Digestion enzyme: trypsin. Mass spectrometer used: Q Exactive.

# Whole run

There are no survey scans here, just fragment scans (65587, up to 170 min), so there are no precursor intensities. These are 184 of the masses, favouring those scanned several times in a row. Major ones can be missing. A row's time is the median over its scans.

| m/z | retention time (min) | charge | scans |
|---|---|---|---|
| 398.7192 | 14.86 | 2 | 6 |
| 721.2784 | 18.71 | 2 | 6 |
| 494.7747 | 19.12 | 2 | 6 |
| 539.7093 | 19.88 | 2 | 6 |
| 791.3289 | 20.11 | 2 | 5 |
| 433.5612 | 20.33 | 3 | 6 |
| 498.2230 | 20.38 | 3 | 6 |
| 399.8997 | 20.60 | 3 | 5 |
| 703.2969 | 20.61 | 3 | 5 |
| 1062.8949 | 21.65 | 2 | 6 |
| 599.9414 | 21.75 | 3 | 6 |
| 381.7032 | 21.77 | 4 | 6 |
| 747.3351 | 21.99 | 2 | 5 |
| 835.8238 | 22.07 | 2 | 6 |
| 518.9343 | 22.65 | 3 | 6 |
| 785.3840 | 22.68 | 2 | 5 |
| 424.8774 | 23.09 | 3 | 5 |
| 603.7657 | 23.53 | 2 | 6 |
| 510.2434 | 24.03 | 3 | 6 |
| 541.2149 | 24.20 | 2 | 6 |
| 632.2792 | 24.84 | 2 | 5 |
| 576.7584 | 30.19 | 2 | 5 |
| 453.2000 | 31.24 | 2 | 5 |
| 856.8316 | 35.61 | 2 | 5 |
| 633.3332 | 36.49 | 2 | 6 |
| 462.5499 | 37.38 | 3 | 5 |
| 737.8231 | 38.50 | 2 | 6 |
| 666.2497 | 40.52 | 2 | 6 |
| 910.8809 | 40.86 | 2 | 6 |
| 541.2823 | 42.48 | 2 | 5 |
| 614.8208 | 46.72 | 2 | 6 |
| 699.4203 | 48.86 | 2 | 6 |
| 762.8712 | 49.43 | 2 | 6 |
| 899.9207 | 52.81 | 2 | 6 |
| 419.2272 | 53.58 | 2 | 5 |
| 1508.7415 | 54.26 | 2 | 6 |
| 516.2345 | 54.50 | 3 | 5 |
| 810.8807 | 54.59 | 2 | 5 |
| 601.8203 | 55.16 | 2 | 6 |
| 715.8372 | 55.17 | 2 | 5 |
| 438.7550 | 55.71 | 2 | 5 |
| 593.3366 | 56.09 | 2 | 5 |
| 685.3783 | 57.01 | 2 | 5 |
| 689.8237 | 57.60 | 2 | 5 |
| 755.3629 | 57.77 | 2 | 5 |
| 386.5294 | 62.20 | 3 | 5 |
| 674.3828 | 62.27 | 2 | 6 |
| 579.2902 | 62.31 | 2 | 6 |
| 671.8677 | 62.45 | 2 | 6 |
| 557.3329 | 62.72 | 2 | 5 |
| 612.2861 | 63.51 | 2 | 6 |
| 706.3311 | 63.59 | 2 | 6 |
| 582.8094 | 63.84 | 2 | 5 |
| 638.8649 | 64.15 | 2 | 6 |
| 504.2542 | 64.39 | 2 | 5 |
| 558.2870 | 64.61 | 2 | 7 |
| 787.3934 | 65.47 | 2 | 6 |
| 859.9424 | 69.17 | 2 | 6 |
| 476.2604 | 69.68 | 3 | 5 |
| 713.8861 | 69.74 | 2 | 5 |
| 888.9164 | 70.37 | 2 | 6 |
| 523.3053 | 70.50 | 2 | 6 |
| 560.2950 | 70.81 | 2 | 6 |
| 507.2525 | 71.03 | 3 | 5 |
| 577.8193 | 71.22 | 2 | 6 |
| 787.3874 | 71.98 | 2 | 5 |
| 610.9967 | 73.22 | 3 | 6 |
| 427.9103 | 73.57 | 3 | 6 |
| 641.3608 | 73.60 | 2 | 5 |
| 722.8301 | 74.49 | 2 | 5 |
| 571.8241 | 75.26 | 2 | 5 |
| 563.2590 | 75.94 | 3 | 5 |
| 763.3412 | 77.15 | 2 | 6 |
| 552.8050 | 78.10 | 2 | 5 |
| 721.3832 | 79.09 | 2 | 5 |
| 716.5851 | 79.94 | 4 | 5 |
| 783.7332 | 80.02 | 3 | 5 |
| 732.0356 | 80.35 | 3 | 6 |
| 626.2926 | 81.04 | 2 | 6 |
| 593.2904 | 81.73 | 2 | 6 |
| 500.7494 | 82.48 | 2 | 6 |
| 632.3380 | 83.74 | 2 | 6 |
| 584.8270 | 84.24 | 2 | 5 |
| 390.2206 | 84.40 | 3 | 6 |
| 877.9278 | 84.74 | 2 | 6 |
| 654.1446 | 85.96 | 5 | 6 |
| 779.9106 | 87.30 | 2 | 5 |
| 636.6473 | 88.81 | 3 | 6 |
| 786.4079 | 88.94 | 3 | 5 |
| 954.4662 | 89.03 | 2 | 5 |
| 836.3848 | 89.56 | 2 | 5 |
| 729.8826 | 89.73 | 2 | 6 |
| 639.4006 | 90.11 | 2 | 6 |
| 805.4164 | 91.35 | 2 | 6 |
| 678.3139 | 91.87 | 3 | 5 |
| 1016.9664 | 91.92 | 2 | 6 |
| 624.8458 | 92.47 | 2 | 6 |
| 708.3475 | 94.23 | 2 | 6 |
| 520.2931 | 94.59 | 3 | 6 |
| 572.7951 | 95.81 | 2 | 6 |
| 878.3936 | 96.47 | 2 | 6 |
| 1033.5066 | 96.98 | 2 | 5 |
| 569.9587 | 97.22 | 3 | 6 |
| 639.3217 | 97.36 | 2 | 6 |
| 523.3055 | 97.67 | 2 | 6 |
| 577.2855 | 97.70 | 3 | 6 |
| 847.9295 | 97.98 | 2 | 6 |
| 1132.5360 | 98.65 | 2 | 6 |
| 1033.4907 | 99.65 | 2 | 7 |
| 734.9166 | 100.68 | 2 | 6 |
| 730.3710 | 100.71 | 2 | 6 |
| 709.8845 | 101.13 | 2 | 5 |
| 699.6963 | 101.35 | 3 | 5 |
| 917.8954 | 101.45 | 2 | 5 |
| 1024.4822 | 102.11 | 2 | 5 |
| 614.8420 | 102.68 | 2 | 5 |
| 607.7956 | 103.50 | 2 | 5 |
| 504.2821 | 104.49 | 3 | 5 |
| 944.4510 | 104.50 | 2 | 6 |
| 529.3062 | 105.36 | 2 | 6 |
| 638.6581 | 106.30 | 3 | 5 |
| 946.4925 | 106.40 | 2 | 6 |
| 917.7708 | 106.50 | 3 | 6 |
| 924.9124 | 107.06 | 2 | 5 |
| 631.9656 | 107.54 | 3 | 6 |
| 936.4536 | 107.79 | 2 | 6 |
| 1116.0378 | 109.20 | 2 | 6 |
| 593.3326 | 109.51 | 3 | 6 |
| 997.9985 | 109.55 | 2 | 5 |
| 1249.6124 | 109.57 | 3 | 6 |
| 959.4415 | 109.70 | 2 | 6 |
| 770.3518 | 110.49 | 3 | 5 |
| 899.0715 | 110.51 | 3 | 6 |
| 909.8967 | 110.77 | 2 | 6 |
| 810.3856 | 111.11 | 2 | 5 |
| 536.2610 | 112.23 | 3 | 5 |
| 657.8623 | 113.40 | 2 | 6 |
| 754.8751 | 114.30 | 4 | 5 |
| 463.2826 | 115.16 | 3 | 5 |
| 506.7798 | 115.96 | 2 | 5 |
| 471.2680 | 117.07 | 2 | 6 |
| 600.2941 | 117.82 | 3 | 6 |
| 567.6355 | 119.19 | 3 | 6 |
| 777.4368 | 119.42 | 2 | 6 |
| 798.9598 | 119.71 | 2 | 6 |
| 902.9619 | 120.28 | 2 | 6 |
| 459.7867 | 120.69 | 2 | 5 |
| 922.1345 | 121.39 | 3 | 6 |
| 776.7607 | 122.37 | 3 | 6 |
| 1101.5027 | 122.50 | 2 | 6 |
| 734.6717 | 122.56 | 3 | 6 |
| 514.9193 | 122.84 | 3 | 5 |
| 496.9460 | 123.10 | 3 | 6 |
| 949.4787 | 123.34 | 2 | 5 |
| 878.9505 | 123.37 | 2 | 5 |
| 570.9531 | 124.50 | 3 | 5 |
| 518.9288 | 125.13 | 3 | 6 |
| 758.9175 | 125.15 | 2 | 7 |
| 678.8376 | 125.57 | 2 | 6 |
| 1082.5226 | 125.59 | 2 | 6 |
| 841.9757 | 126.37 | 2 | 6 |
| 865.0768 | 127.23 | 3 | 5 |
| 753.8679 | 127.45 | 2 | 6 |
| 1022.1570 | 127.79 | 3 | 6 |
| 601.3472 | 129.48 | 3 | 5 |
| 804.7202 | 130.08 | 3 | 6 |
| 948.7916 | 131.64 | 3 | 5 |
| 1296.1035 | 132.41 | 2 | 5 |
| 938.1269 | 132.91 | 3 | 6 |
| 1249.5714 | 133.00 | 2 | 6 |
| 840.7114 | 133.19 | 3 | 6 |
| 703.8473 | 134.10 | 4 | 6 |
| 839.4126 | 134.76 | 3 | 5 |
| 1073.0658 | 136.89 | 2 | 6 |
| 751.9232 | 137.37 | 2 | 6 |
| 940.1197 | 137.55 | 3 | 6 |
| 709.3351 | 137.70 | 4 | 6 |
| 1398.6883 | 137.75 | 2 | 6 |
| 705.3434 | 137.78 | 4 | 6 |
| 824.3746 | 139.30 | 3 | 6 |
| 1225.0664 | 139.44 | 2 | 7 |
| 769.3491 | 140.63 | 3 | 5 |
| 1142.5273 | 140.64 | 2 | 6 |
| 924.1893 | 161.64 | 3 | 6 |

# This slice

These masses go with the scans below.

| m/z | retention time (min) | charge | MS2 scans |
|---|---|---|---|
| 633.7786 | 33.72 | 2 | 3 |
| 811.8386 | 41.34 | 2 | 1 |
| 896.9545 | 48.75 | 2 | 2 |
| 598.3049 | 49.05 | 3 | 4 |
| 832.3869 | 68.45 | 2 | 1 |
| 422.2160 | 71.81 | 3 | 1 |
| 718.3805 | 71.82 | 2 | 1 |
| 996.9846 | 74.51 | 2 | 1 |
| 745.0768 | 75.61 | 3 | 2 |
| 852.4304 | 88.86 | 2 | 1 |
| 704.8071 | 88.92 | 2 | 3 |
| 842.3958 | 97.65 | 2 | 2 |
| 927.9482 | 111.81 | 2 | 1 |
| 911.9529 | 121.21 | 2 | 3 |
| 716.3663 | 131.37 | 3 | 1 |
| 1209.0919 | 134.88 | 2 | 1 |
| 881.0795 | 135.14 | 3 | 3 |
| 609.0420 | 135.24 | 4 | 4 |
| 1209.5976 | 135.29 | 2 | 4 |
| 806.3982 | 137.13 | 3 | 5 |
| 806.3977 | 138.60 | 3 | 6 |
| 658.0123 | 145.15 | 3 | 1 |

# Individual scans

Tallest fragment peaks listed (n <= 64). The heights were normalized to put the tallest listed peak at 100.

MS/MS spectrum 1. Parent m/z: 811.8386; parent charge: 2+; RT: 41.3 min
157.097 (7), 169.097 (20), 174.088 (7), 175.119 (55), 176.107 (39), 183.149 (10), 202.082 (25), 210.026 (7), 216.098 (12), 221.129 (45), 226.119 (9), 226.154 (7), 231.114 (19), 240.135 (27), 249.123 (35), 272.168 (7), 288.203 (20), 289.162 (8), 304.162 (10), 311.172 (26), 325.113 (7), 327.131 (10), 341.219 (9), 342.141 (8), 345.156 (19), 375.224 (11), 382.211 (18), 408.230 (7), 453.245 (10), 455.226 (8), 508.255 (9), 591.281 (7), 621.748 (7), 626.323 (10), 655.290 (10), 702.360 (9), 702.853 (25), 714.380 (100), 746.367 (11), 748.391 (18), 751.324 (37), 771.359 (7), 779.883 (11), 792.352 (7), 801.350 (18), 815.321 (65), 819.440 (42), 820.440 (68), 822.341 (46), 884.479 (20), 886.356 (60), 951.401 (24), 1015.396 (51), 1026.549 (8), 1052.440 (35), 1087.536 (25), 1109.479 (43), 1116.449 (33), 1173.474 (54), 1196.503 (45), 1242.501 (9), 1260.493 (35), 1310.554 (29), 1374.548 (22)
Marked peaks:
175.12  y1 +R
288.20  y2 +L
508.26  y4 +GM[+31.9898]
655.29  y5 +M[+15.9949]
815.32  y6 +C[+57.0215]
886.36  y7 +A
1015.40  y8 +E
1116.45  y9 +T
1173.47  y10 +G
1260.49  y11 +S
1374.55  y12 +N
249.12  b2 +FT
751.32  y6-CH4SO
951.40  y8-CH4SO
1196.50  y11-CH4SO
1242.50  y11-H2O
621.75  y11-H2O^2
1310.55  y12-CH4SO
231.11  b2-H2O
345.16  b3-H2O
221.13  a2
Match: FTNSGTEAC[+57.0215]M[+15.9949]GM[+31.9898]LR (85%)

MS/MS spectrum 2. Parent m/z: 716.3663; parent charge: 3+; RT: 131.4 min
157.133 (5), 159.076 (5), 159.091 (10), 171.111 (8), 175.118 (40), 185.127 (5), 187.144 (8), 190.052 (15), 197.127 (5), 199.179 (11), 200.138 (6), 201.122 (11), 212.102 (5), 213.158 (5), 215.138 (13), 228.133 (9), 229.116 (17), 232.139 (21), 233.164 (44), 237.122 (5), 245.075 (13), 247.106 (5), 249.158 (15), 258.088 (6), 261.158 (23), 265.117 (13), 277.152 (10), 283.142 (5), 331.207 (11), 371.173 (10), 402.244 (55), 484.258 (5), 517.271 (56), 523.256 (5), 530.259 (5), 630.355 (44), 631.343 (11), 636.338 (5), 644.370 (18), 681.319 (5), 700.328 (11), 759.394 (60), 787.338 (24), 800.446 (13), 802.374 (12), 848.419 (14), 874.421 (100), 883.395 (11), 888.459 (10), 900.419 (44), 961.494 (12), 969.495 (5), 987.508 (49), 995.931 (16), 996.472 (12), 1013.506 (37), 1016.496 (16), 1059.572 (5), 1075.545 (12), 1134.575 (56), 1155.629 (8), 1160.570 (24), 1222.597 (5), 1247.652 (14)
Marked peaks:
175.12  y1 +R
232.14  y2 +G
331.21  y3 +V
402.24  y4 +A
517.27  y5 +D
630.36  y6 +I
759.39  y7 +E
874.42  y8 +D
987.51  y9 +I
1134.58  y10 +F
237.12  b4^2
1013.51  b9
1160.57  b10 +F
969.50  y9-H2O
996.47  b9-NH3
900.42  b16-NH3^2
171.11  internal-AV
201.12  internal-ID-CO
213.16  internal-IV
228.13  internal-AVG
229.12  internal-ID
233.16  internal-FI-CO
245.08  internal-DE
258.09  internal-PC[+57.0215]
261.16  internal-FI
371.17  internal-PC[+57.0215]I
Match: ARMNAPC[+57.0215]IVFIDEIDAVGR (85%) or ARMNAPC[+57.0215]VIFIDEIDAVGR (10%)

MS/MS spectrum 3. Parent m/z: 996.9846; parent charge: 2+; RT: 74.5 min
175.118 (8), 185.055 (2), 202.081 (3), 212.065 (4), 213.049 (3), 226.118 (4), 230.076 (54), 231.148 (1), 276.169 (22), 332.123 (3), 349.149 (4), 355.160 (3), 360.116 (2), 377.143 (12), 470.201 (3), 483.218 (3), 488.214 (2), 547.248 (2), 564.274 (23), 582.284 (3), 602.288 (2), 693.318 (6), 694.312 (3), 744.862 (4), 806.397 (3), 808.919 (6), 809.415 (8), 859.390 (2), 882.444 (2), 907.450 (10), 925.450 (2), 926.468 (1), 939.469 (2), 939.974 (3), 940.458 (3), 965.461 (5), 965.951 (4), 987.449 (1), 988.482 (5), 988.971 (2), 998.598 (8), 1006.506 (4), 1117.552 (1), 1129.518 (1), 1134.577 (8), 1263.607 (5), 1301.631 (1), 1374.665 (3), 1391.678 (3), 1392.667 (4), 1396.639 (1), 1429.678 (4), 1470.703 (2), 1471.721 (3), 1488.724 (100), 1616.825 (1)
Marked peaks:
175.12  y1 +R
564.27  y4 +PYE
693.32  y5 +E
806.40  y6 +L
907.45  y7 +T
1006.51  y8 +V
1134.58  y9 +Q
1263.61  y10 +E
1391.68  y11 +Q
1488.72  y12 +P
744.86  y12^2
1616.83  y13 +K
808.92  y13^2
882.44  y14^2 +F
939.47  y15^2 +N
230.08  b2 +DN
377.14  b3 +F
602.29  b5 +KP
859.39  b7 +QE
987.45  b8 +Q
1429.68  b12
547.25  y4-NH3
1117.55  y9-NH3
1374.67  y11-NH3
1470.70  y12-H2O
1471.72  y12-NH3
212.07  b2-H2O
213.05  b2-NH3
360.12  b3-NH3
488.21  b4-NH3
202.08  a2
349.15  a3
988.48  precursor-NH3^2
226.12  internal-PQ
276.17  internal-FK
355.16  internal-PQE
483.22  internal-PQEQ
582.28  internal-PQEQV
809.42  y13^2 iso1
939.97  y15^2 iso1
Match: DNFKPQEQVTLEPYER (99%)

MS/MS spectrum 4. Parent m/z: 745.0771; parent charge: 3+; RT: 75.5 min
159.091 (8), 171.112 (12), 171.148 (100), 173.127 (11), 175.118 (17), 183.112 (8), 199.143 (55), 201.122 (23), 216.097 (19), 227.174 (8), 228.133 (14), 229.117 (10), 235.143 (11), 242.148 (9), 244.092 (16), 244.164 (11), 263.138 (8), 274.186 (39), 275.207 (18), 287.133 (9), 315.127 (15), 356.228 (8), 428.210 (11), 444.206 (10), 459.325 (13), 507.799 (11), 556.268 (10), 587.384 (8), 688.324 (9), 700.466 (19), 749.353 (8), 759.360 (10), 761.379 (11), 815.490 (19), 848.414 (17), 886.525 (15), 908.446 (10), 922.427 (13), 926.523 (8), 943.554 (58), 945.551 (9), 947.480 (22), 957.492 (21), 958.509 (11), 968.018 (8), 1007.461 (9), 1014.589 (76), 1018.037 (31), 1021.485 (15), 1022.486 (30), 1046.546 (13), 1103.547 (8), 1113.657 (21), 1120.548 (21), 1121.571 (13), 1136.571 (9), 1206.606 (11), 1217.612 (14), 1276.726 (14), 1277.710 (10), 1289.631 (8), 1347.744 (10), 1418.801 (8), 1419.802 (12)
Marked peaks: nothing assigned
Match: not identified

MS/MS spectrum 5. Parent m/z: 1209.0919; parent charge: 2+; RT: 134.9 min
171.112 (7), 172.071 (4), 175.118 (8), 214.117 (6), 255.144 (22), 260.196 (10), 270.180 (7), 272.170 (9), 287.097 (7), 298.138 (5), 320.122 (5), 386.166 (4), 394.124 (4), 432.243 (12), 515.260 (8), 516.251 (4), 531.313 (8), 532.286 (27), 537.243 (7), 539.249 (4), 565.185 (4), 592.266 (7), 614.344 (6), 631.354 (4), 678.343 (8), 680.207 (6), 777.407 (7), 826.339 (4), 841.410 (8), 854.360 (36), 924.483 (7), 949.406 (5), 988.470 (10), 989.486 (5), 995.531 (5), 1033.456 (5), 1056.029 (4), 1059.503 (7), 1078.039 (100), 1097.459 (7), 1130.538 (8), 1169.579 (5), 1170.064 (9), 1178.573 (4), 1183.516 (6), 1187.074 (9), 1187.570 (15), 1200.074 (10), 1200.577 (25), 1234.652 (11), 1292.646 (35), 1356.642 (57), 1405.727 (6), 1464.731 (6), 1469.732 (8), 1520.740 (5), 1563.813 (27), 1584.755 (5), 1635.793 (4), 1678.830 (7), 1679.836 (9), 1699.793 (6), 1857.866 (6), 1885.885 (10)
Marked peaks:
175.12  y1 +R
272.17  y2 +P
532.29  y4 +PY
631.35  y5 +V
1234.65  y10
1885.89  b17
255.14  y2-NH3
515.26  y4-NH3
1857.87  a17
1200.07  precursor-H2O^2
1200.58  precursor-H2O^2 iso1
Match: FGGSVNVDFMEFQTNLVPYPR (90%)

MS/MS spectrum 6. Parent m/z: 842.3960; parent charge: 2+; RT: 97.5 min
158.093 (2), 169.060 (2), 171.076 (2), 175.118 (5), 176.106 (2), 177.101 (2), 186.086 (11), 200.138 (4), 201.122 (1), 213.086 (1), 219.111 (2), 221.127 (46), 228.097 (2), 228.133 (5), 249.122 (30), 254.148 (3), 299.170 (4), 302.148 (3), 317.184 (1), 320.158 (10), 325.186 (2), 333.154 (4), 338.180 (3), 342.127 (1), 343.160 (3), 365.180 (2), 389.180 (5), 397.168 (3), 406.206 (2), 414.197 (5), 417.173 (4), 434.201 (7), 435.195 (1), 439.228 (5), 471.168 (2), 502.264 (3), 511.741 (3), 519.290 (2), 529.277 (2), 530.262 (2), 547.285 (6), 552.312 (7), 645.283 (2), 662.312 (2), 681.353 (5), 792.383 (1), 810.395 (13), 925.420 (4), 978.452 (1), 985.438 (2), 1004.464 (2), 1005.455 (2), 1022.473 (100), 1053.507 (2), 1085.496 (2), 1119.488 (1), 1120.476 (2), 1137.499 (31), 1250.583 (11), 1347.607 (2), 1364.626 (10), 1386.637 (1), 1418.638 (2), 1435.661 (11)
Marked peaks:
175.12  y1 +R
338.18  y2 +Y
439.23  y3 +T
552.31  y4 +L
681.35  y5 +E
810.40  y6 +E
925.42  y7 +D
1022.47  y8 +P
511.74  y8^2
1137.50  y9 +D
1250.58  y10 +L
1364.63  y11 +N
1435.66  y12 +A
249.12  b2 +TF
320.16  b3 +A
434.20  b4 +N
547.29  b5 +L
662.31  b6 +D
158.09  y1-NH3
792.38  y6-H2O
1004.46  y8-H2O
1005.46  y8-NH3
1119.49  y9-H2O
1120.48  y9-NH3
1347.61  y11-NH3
1418.64  y12-NH3
302.15  b3-H2O
417.17  b4-NH3
529.28  b5-H2O
530.26  b5-NH3
645.28  b6-NH3
221.13  a2
406.21  a4
519.29  a5
186.09  internal-AN
200.14  internal-NL-CO
213.09  internal-DP
219.11  internal-FA
228.13  internal-NL
299.17  internal-ANL
333.15  internal-FAN
342.13  internal-PDE
343.16  internal-NLD
414.20  internal-ANLD
471.17  internal-PDEE
Match: TFANLDPDEELTYR (99%)

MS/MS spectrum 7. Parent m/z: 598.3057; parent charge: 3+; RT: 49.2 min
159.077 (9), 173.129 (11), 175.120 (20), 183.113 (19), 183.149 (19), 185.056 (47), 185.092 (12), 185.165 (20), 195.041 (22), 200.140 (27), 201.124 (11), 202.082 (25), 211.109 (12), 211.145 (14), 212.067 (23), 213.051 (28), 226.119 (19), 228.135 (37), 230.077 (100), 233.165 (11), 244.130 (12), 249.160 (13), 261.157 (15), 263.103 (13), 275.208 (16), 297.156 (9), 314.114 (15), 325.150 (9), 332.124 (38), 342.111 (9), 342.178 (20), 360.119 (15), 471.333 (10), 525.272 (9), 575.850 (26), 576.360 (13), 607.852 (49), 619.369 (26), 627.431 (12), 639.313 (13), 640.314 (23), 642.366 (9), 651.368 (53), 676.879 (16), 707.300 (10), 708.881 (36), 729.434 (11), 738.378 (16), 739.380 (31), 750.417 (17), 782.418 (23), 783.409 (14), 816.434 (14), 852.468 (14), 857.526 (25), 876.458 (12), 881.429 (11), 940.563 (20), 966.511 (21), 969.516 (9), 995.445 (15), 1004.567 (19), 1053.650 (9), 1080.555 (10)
Marked peaks:
1004.57  y8
607.85  y10^2 +PL
651.37  y11^2 +S
708.88  y12^2 +D
782.42  y13^2 +F
230.08  b2 +DN
642.37  y11-H2O^2
212.07  b2-H2O
213.05  b2-NH3
360.12  b3-NH3
202.08  a2
Match: DNFDSPLMTERAVKK[+42.0106] (35%)

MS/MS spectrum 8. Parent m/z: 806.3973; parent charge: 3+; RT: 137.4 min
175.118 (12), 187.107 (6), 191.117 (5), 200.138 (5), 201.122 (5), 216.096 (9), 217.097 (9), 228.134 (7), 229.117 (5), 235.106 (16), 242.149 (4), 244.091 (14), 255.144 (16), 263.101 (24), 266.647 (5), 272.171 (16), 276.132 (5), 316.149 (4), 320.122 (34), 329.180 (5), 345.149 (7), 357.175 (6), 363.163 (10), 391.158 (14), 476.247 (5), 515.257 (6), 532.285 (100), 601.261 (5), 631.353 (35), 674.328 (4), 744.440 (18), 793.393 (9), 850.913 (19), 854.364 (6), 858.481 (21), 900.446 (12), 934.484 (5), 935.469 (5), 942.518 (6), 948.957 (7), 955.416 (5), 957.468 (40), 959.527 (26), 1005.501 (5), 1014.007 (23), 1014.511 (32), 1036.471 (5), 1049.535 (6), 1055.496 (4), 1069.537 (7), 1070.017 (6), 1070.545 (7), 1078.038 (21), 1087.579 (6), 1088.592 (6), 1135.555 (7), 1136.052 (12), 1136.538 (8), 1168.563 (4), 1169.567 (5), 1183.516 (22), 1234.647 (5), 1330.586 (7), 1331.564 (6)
Same neutral mass as scan 5, in a different charge state, but 3 min later. Recurring here: that scan's y1, y2, y4, y5 and y10.
Marked peaks:
175.12  y1 +R
272.17  y2 +P
532.29  y4 +PY
266.65  y4^2
631.35  y5 +V
744.44  y6 +L
858.48  y7 +N
959.53  y8 +T
1087.58  y9 +Q
1234.65  y10 +F
1135.56  y20^2
255.14  y2-NH3
515.26  y4-NH3
1070.02  y18-NH3^2
187.11  internal-SV
200.14  internal-NL-CO
216.10  internal-TN
228.13  internal-NL
235.11  internal-DF-CO
263.10  internal-DF
276.13  internal-FQ
329.18  internal-TNL
1088.59  y9 iso1
1136.05  y20^2 iso1
Match: FGGSVNVDFMEFQTNLVPYPR (99%)

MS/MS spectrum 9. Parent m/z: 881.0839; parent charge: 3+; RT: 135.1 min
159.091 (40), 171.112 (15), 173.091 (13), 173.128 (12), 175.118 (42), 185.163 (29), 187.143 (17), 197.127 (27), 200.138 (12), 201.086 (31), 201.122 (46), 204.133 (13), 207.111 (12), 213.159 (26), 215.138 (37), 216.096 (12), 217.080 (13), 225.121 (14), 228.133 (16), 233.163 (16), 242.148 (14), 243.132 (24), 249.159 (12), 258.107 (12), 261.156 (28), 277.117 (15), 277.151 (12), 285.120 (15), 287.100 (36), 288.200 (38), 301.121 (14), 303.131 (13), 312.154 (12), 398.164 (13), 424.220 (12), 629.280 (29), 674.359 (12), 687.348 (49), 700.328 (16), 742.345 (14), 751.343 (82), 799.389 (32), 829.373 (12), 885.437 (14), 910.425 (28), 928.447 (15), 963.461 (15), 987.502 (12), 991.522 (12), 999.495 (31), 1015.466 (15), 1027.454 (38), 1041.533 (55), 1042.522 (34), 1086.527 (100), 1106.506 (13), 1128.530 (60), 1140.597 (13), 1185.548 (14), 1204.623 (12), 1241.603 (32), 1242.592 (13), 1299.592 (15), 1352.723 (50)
Marked peaks:
751.34  y7
1027.45  y9 +FE
1185.55  y11 +SA
1299.59  y12 +N
629.28  b5
742.35  b6 +L
829.37  b7 +S
928.45  b8 +V
999.50  b9 +A
1128.53  b10 +E
1241.60  b11 +I
200.14  y2-H2O
201.12  y2-NH3
687.35  y7-CH4SO
963.46  y9-CH4SO
910.43  b8-H2O
799.39  b15-NH3^2
285.12  internal-TNS-H2O
303.13  internal-TNS
Match: AFH[+15.9949]EQLSVAEITNSAFEPASMM[+15.9949]AK (20%) or AFH[+15.9949]EQLSVAEITNSAFEPASM[+15.9949]MAK (15%)

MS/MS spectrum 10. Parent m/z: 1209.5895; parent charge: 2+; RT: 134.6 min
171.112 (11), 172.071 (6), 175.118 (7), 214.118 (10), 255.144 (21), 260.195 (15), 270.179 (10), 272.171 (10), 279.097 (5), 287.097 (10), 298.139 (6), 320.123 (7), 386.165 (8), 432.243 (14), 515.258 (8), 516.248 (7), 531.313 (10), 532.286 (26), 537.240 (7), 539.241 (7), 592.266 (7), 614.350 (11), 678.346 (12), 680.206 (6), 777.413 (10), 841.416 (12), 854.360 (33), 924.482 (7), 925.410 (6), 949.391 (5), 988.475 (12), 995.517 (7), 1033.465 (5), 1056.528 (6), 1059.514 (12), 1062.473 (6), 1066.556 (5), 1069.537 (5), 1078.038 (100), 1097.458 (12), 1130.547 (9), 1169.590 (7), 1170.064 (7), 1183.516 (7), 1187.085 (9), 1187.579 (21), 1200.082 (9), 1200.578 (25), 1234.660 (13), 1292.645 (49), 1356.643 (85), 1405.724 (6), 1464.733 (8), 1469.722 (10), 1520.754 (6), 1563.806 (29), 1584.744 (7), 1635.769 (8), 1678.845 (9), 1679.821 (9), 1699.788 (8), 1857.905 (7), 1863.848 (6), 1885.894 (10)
Marked peaks:
175.12  y1 +R
272.17  y2 +P
532.29  y4 +PY
1234.66  y10
1183.52  b11
1885.89  b17
255.14  y2-NH3
515.26  y4-NH3
1069.54  y18-H2O^2
1200.08  precursor-H2O^2
1200.58  precursor-NH3^2
Match: FGGSVNVDFMEFQTNLVPYPR selected as M+1 (60%)

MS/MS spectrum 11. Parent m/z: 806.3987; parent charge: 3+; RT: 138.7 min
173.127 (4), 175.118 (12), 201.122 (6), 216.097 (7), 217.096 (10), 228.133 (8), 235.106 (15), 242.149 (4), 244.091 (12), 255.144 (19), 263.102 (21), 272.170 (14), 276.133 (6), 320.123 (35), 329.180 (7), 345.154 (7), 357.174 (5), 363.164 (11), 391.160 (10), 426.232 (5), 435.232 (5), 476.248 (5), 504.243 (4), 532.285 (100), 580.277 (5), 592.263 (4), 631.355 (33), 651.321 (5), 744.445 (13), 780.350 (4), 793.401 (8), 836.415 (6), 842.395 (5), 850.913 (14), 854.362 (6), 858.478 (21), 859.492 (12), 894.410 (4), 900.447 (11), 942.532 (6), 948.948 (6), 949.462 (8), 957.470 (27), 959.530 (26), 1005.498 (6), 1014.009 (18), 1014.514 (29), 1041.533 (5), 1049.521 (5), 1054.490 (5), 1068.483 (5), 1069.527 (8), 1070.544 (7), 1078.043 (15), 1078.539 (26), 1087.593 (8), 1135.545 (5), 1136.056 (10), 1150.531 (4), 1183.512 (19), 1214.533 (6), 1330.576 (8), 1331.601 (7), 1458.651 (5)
Same precursor as scan 8. Shared peaks include that scan's y2, y4, y5, y6, y7, y8, y9 and y20^2.
Marked peaks:
175.12  y1 +R
272.17  y2 +P
435.23  y3 +Y
532.29  y4 +P
631.36  y5 +V
744.45  y6 +L
858.48  y7 +N
959.53  y8 +T
1087.59  y9 +Q
1078.54  y18^2
1135.55  y20^2 +GG
1183.51  b11
1330.58  b12 +F
1458.65  b13 +Q
255.14  y2-NH3
1070.54  y9-NH3
1069.53  y18-H2O^2
216.10  internal-TN
228.13  internal-NL
235.11  internal-DF-CO
263.10  internal-DF
276.13  internal-FQ
329.18  internal-TNL
1136.06  y20^2 iso1
Match: FGGSVNVDFMEFQTNLVPYPR (99%)

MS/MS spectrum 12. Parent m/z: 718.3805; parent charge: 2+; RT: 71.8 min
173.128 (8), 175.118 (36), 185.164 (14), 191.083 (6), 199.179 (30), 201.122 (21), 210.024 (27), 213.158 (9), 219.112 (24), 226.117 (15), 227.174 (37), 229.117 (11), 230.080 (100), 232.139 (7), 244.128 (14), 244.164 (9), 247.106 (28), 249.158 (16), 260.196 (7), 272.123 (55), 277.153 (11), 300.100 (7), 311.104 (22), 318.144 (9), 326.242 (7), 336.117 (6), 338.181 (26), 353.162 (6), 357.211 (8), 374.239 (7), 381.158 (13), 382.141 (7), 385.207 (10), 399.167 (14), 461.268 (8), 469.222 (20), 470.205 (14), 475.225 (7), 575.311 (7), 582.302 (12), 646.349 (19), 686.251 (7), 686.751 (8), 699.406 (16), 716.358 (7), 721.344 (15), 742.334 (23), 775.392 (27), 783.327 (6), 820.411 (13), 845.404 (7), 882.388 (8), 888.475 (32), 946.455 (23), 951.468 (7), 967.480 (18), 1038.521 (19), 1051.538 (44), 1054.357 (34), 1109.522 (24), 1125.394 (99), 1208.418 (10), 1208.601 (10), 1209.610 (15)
Marked peaks:
374.24  y4
461.27  y5 +S
575.31  y6 +N
646.35  y7 +A
775.39  y8 +E
888.48  y9 +I
1051.54  y10 +Y
272.12  b3 +GDV
385.21  b4 +I
357.21  y4-NH3
244.13  a3
Match: GDVIYIEANSGAVK (99%)

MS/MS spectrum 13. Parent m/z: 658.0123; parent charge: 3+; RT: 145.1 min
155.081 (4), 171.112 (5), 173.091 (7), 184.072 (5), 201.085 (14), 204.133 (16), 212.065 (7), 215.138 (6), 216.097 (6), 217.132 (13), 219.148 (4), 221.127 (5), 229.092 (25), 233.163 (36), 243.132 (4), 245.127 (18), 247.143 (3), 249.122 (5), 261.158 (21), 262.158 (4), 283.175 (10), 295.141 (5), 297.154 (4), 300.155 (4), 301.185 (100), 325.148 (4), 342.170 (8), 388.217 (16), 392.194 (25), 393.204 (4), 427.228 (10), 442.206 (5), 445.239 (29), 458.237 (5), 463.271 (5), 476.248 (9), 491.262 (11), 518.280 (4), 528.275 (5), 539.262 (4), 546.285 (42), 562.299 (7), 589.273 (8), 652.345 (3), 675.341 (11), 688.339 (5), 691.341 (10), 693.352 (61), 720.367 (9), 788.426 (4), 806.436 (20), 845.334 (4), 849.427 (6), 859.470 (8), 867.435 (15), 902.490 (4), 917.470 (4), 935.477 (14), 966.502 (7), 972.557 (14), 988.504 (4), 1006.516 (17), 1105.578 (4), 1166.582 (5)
Marked peaks: nothing assigned
Match: unknown

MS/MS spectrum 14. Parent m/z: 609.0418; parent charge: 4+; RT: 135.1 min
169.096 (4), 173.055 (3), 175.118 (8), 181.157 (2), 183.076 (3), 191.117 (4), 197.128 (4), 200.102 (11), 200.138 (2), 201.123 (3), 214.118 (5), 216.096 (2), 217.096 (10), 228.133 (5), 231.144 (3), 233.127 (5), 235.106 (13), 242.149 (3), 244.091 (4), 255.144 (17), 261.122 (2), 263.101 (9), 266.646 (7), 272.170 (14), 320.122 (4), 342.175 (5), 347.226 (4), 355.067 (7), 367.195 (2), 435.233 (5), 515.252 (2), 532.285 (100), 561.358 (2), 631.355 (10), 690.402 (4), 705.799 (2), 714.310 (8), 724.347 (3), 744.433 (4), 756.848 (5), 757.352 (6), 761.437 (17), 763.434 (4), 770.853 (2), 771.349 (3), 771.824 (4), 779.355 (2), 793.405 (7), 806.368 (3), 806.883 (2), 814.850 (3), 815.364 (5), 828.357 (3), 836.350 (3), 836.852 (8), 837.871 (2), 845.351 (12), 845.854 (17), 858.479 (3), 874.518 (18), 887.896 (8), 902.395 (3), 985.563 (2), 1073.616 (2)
Against scan 11, the neutral mass is about 15.96 Da heavier. Shared peaks include scan 11's y1, y2, y3, y4, y5, y6 and y7.
Marked peaks:
175.12  y1 +R
272.17  y2 +P
435.23  y3 +Y
532.29  y4 +P
266.65  y4^2
631.36  y5 +V
744.43  y6 +L
858.48  y7 +N
255.14  y2-NH3
Match: FGGSVNVDFM[+15.9949]EFQTNLVPYPR (90%)

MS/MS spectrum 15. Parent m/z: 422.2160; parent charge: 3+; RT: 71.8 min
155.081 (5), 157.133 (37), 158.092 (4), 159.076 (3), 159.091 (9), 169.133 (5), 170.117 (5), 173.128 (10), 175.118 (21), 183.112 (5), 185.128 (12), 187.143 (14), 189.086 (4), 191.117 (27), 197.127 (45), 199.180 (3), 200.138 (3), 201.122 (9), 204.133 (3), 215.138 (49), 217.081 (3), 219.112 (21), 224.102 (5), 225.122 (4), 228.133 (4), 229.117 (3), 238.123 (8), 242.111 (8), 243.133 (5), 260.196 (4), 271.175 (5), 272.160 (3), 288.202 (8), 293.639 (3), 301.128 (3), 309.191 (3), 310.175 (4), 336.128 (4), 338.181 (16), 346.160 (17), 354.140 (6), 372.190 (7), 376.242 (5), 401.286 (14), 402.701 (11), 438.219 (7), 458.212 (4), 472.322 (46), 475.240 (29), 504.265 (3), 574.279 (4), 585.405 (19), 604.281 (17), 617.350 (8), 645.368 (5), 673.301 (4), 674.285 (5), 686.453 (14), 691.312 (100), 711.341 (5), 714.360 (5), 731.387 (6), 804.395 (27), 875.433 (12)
Marked peaks:
175.12  y1 +R
159.08  b2 +TG
158.09  b3^2 +R
604.28  b6 +MAS
691.31  b7 +S
346.16  b7^2
804.40  b8 +L
402.70  b8^2
875.43  b9 +A
438.22  b9^2
293.64  b6-H2O^2
673.30  b7-H2O
674.29  b7-NH3
272.16  internal-SLA
Match: TGRMASSLAQSR (90%)

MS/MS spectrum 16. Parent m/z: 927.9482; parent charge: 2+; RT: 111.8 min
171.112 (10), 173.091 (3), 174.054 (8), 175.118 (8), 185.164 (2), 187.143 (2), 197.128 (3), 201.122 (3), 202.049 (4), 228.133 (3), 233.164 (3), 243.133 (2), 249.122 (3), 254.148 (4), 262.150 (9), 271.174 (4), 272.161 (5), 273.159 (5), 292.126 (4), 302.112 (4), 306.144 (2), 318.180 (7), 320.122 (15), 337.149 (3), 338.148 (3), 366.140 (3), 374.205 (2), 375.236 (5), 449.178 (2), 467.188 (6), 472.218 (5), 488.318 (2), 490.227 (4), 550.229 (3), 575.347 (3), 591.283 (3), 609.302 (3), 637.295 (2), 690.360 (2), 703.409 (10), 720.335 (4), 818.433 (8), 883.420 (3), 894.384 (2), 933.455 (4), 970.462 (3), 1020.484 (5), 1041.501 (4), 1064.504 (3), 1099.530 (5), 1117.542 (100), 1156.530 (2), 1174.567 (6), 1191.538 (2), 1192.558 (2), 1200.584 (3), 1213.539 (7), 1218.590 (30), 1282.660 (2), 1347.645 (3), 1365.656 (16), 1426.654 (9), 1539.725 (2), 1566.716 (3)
Marked peaks:
175.12  y1 +R
262.15  y2 +S
375.24  y3 +I
488.32  y4 +L
575.35  y5 +S
703.41  y6 +Q
818.43  y7 +D
933.46  y8 +D
1020.48  y9 +S
1117.54  y10 +P
1218.59  y11 +T
1365.66  y12 +F
171.11  b2 +GL
272.16  b3 +T
490.23  b4 +W[+31.9898]
637.30  b5 +F
1099.53  y10-H2O
1200.58  y11-H2O
1347.65  y12-H2O
254.15  b3-H2O
472.22  b4-H2O
720.34  b6-H2O
609.30  a5
201.12  internal-SL
249.12  internal-FT
292.13  internal-TW[+31.9898]-CO
302.11  internal-TW[+31.9898]-H2O
320.12  internal-TW[+31.9898]
338.15  internal-W[+31.9898]F-CO
366.14  internal-W[+31.9898]F
449.18  internal-TW[+31.9898]F-H2O
467.19  internal-TW[+31.9898]F
Match: GLTW[+31.9898]FTPSDDQSLISR (90%)

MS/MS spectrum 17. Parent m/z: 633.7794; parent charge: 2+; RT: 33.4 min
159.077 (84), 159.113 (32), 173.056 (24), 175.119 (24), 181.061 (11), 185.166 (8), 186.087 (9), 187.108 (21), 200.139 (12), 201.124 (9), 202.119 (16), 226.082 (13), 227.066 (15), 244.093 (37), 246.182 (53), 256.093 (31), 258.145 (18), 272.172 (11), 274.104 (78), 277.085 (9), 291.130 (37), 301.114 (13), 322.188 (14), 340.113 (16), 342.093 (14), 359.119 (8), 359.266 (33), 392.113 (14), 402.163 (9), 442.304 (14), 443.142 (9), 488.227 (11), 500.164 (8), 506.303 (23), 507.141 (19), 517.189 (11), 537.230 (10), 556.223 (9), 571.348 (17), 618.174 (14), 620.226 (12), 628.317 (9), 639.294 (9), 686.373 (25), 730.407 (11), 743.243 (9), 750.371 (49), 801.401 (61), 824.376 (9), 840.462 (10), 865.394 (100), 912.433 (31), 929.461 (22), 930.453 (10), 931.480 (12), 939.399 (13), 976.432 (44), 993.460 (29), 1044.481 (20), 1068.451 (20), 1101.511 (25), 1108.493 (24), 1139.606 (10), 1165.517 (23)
Marked peaks:
246.18  y2 +VK
359.27  y3 +L
506.30  y4 +M[+15.9949]
750.37  y6 +DE
865.39  y7 +D
993.46  y8 +Q
274.10  b3 +AN[+0.9840]S
402.16  b4 +Q
517.19  b5 +D
442.30  y4-CH4SO
571.35  y5-CH4SO
686.37  y6-CH4SO
801.40  y7-CH4SO
929.46  y8-CH4SO
976.43  y8-NH3
488.23  y8-H2O^2
256.09  b3-H2O
500.16  b5-NH3
743.24  b7-H2O
159.08  a2
244.09  internal-QD
277.09  internal-EM[+15.9949]
359.12  internal-QDD
392.11  internal-DEM[+15.9949]
507.14  internal-DDEM[+15.9949]
Match: AN[+0.9840]SQDDEM[+15.9949]LVK (85%) or ASN[+0.9840]QDDEM[+15.9949]LVK (5%)

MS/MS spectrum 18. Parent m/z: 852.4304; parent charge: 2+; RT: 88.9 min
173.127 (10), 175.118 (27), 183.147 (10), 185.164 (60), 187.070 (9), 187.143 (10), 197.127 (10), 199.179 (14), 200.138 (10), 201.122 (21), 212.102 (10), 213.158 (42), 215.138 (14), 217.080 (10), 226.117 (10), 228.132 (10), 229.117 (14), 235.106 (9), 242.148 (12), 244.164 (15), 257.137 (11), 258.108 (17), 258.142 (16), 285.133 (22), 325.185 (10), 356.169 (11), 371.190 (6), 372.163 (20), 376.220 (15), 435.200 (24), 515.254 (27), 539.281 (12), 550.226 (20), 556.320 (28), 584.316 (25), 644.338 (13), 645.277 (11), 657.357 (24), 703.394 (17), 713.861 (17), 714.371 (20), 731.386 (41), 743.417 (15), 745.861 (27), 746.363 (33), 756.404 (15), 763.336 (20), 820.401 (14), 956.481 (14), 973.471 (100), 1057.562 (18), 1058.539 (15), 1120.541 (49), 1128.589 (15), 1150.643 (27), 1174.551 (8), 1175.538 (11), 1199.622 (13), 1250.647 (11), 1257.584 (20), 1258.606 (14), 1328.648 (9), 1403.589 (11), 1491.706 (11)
Marked peaks:
550.23  y4
763.34  y6 +NV
973.47  y8 +PI
1120.54  y9 +F
1257.58  y10 +H
1328.65  y11 +A
1491.71  y12 +Y
213.16  b2 +LV
376.22  b3 +Y
584.32  b5 +AH
731.39  b6 +F
258.14  y2-H2O
1250.65  b11-H2O
185.16  a2
556.32  a5
703.39  a6
325.19  internal-PIN
356.17  internal-AHF
372.16  internal-YAH
Match: LVYAHFPINVNC[+57.0215]EK (99%)

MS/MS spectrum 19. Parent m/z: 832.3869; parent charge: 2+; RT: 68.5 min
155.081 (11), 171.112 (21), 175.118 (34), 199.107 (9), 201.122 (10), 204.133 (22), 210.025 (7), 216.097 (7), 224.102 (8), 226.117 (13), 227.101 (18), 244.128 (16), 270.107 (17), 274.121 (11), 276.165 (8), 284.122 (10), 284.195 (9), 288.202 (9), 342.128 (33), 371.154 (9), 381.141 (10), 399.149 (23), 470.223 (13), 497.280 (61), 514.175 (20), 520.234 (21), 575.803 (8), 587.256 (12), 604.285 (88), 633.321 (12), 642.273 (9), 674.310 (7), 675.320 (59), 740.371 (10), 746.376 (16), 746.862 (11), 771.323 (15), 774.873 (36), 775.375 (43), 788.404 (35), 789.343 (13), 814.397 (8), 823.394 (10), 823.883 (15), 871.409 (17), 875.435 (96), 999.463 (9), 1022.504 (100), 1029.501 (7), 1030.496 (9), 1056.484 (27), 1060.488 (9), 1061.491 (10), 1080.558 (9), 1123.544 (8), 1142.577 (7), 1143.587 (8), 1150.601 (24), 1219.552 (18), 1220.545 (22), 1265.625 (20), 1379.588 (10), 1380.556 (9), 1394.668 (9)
Marked peaks:
175.12  y1 +R
276.17  y2 +T
604.29  y5 +PC[+57.0215]A
675.32  y6 +A
788.40  y7 +L
875.44  y8 +S
1022.50  y9 +F
1150.60  y10 +K
575.80  y10^2
1265.63  y11 +D
633.32  y11^2
1394.67  y12 +E
774.87  y14^2 +GP
270.11  b3 +DGP
399.15  b4 +E
514.18  b5 +D
642.27  b6 +K
789.34  b7 +F
1060.49  b10 +SLA
587.26  y5-NH3
381.14  b4-H2O
771.32  b7-H2O
371.15  a4
155.08  internal-GP
199.11  internal-PE-CO
201.12  internal-SL
227.10  internal-PE
244.13  internal-DK
284.12  internal-GPE
342.13  internal-PED
470.22  internal-PEDK
520.23  internal-EDKF
775.38  y14^2 iso1
1061.49  b10 iso1
Match: DGPEDKFSLAPC[+57.0215]ATR (99%)

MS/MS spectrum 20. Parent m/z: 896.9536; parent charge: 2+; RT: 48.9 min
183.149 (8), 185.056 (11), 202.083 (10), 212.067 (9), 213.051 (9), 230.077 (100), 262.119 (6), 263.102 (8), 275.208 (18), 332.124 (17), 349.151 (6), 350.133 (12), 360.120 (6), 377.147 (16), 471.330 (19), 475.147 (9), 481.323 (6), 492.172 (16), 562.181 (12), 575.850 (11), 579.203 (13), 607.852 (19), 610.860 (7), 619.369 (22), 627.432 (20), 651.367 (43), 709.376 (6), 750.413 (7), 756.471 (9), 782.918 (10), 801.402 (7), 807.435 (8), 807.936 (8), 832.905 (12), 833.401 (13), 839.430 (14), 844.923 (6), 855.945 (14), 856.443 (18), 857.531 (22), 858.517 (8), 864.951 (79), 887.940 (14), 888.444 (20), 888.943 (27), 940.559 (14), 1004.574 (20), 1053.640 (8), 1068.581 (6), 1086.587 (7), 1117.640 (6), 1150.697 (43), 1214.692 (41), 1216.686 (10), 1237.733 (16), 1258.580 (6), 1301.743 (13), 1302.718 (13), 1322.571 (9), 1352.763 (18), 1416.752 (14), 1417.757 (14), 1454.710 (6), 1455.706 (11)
Marked peaks:
1117.64  y9
1214.69  y10 +P
607.85  y10^2
1301.74  y11 +S
651.37  y11^2
1416.75  y12 +D
839.43  y14^2 +NF
230.08  b2 +DN
377.15  b3 +F
492.17  b4 +D
579.20  b5 +S
212.07  b2-H2O
213.05  b2-NH3
360.12  b3-NH3
475.15  b4-NH3
562.18  b5-NH3
202.08  a2
349.15  a3
887.94  precursor-H2O^2
888.44  precursor-NH3^2
262.12  internal-NF
263.10  internal-FD
332.12  internal-FDS-H2O
350.13  internal-FDS
888.94  precursor-NH3^2 iso1
1417.76  y12 iso1
Match: DNFDSPLMTERAVKK[+42.0106] (65%) or DNFDSPLMTERAVK[+42.0106]K (10%)

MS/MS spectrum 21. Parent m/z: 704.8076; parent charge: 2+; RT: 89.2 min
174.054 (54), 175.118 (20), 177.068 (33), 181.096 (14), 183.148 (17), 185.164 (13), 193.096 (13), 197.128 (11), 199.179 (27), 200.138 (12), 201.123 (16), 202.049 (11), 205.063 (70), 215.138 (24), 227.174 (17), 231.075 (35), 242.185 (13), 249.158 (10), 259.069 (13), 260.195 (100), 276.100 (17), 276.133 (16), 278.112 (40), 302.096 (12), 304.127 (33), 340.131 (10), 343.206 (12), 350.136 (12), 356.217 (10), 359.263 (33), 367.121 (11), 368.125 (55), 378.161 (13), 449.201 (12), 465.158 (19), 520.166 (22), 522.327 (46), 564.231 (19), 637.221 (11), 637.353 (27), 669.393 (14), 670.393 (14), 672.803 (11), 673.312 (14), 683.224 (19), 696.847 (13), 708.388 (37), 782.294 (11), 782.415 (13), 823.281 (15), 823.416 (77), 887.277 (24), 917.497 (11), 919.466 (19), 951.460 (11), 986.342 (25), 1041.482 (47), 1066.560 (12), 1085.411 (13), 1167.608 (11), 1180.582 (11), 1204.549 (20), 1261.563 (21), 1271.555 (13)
Marked peaks:
260.20  y2 +IK
359.26  y3 +V
522.33  y4 +Y
637.35  y5 +D
708.39  y6 +A
823.42  y7 +D
1041.48  y8 +W[+31.9898]
1204.55  y9 +Y
1261.56  y10 +G
205.06  b2 +M[+15.9949]G
368.13  b3 +Y
887.28  b7
242.19  y2-H2O
304.13  b3-CH4SO
637.22  b5-CH4SO
823.28  b7-CH4SO
986.34  b8-CH4SO
1085.41  b9-CH4SO
177.07  a2
340.13  a3
672.80  precursor-CH4SO^2
302.10  internal-DAD
350.14  internal-ADY
378.16  internal-DYV
449.20  internal-ADYV
465.16  internal-DADY
520.17  internal-W[+31.9898]DAD
Match: M[+15.9949]GYW[+31.9898]DADYVIK (90%)

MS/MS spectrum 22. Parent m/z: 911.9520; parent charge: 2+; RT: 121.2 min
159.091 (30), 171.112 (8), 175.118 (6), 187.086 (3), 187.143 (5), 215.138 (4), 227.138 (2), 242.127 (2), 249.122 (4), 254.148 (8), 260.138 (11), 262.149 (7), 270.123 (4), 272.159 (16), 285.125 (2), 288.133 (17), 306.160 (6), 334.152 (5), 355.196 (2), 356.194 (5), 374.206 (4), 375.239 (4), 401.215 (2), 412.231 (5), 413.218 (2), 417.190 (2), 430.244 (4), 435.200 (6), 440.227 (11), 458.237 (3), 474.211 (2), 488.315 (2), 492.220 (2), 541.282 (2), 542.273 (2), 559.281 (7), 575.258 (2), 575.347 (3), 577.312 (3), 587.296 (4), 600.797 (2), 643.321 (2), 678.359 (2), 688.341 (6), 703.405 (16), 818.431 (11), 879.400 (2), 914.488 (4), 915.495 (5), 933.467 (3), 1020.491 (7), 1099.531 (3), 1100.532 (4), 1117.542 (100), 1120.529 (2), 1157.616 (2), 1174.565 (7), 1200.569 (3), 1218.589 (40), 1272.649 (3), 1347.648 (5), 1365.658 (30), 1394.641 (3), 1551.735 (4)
Compared with scan 16, this peptide measures about 31.99 Da lighter. The peaks in common include scan 16's y5, y6, y7, y8, y9, y10, y11 and y12. Shifted by that mass: scan 16's b4 to 458.24.
Marked peaks:
175.12  y1 +R
262.15  y2 +S
488.32  y4 +LI
575.35  y5 +S
703.41  y6 +Q
818.43  y7 +D
933.47  y8 +D
1020.49  y9 +S
1117.54  y10 +P
1218.59  y11 +T
1365.66  y12 +F
1551.74  y13 +W
171.11  b2 +GL
272.16  b3 +T
458.24  b4 +W
1099.53  y10-H2O
1200.57  y11-H2O
600.80  y11-H2O^2
1347.65  y12-H2O
254.15  b3-H2O
440.23  b4-H2O
587.30  b5-H2O
688.34  b6-H2O
430.24  a4
187.14  internal-LT-CO
215.14  internal-LT
249.12  internal-FT
260.14  internal-TW-CO
270.12  internal-TW-H2O
288.13  internal-TW
306.16  internal-WF-CO
334.15  internal-WF
401.22  internal-LTW
417.19  internal-TWF-H2O
435.20  internal-TWF
159.09  imm(W)
1100.53  y10-H2O iso1
Match: GLTWFTPSDDQSLISR (99%)

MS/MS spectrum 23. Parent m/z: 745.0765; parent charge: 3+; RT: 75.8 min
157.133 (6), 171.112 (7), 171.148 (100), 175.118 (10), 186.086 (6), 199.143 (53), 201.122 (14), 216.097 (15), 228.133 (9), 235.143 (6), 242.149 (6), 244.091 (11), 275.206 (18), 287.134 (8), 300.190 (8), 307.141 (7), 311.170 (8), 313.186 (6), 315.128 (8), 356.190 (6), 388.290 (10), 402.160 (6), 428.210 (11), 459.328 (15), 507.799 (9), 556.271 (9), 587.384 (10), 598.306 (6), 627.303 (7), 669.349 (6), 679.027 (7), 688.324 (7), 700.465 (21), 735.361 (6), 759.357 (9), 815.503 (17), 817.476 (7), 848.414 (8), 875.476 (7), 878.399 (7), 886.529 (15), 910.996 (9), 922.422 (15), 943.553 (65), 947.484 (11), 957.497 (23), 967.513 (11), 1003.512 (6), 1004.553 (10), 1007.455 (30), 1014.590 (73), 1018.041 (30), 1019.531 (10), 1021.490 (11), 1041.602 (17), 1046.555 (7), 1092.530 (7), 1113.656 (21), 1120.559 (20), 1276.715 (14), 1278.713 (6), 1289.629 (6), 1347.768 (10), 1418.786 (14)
Marked peaks: nothing assigned
Match: no confident match

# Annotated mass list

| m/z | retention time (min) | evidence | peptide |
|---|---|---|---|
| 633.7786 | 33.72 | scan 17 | AN[+0.9840]SQDDEM[+15.9949]LVK |
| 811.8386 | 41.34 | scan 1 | FTNSGTEAC[+57.0215]M[+15.9949]GM[+31.9898]LR |
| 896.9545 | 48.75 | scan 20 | DNFDSPLMTERAVKK[+42.0106] (uncertain) |
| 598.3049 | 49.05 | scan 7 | DNFDSPLMTERAVKK[+42.0106] (only a guess) |
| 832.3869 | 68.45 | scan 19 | DGPEDKFSLAPC[+57.0215]ATR |
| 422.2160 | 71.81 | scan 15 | TGRMASSLAQSR |
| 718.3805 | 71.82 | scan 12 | GDVIYIEANSGAVK |
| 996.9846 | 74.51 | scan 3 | DNFKPQEQVTLEPYER |
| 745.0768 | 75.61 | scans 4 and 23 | unlabelled |
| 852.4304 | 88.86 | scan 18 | LVYAHFPINVNC[+57.0215]EK |
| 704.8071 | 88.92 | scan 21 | M[+15.9949]GYW[+31.9898]DADYVIK |
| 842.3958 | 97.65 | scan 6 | TFANLDPDEELTYR |
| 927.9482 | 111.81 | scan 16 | GLTW[+31.9898]FTPSDDQSLISR |
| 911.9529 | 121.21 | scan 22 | GLTWFTPSDDQSLISR |
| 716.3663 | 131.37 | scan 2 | ARMNAPC[+57.0215]IVFIDEIDAVGR |
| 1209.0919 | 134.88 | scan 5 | FGGSVNVDFMEFQTNLVPYPR |
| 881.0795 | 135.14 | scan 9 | AFH[+15.9949]EQLSVAEITNSAFEPASMM[+15.9949]AK (only a guess) |
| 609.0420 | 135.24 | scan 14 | FGGSVNVDFM[+15.9949]EFQTNLVPYPR |
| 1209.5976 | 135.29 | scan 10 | FGGSVNVDFMEFQTNLVPYPR selected as M+1 (uncertain) |
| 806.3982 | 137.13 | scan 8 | FGGSVNVDFMEFQTNLVPYPR |
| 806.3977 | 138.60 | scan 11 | FGGSVNVDFMEFQTNLVPYPR |
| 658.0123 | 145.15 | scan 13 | unlabelled |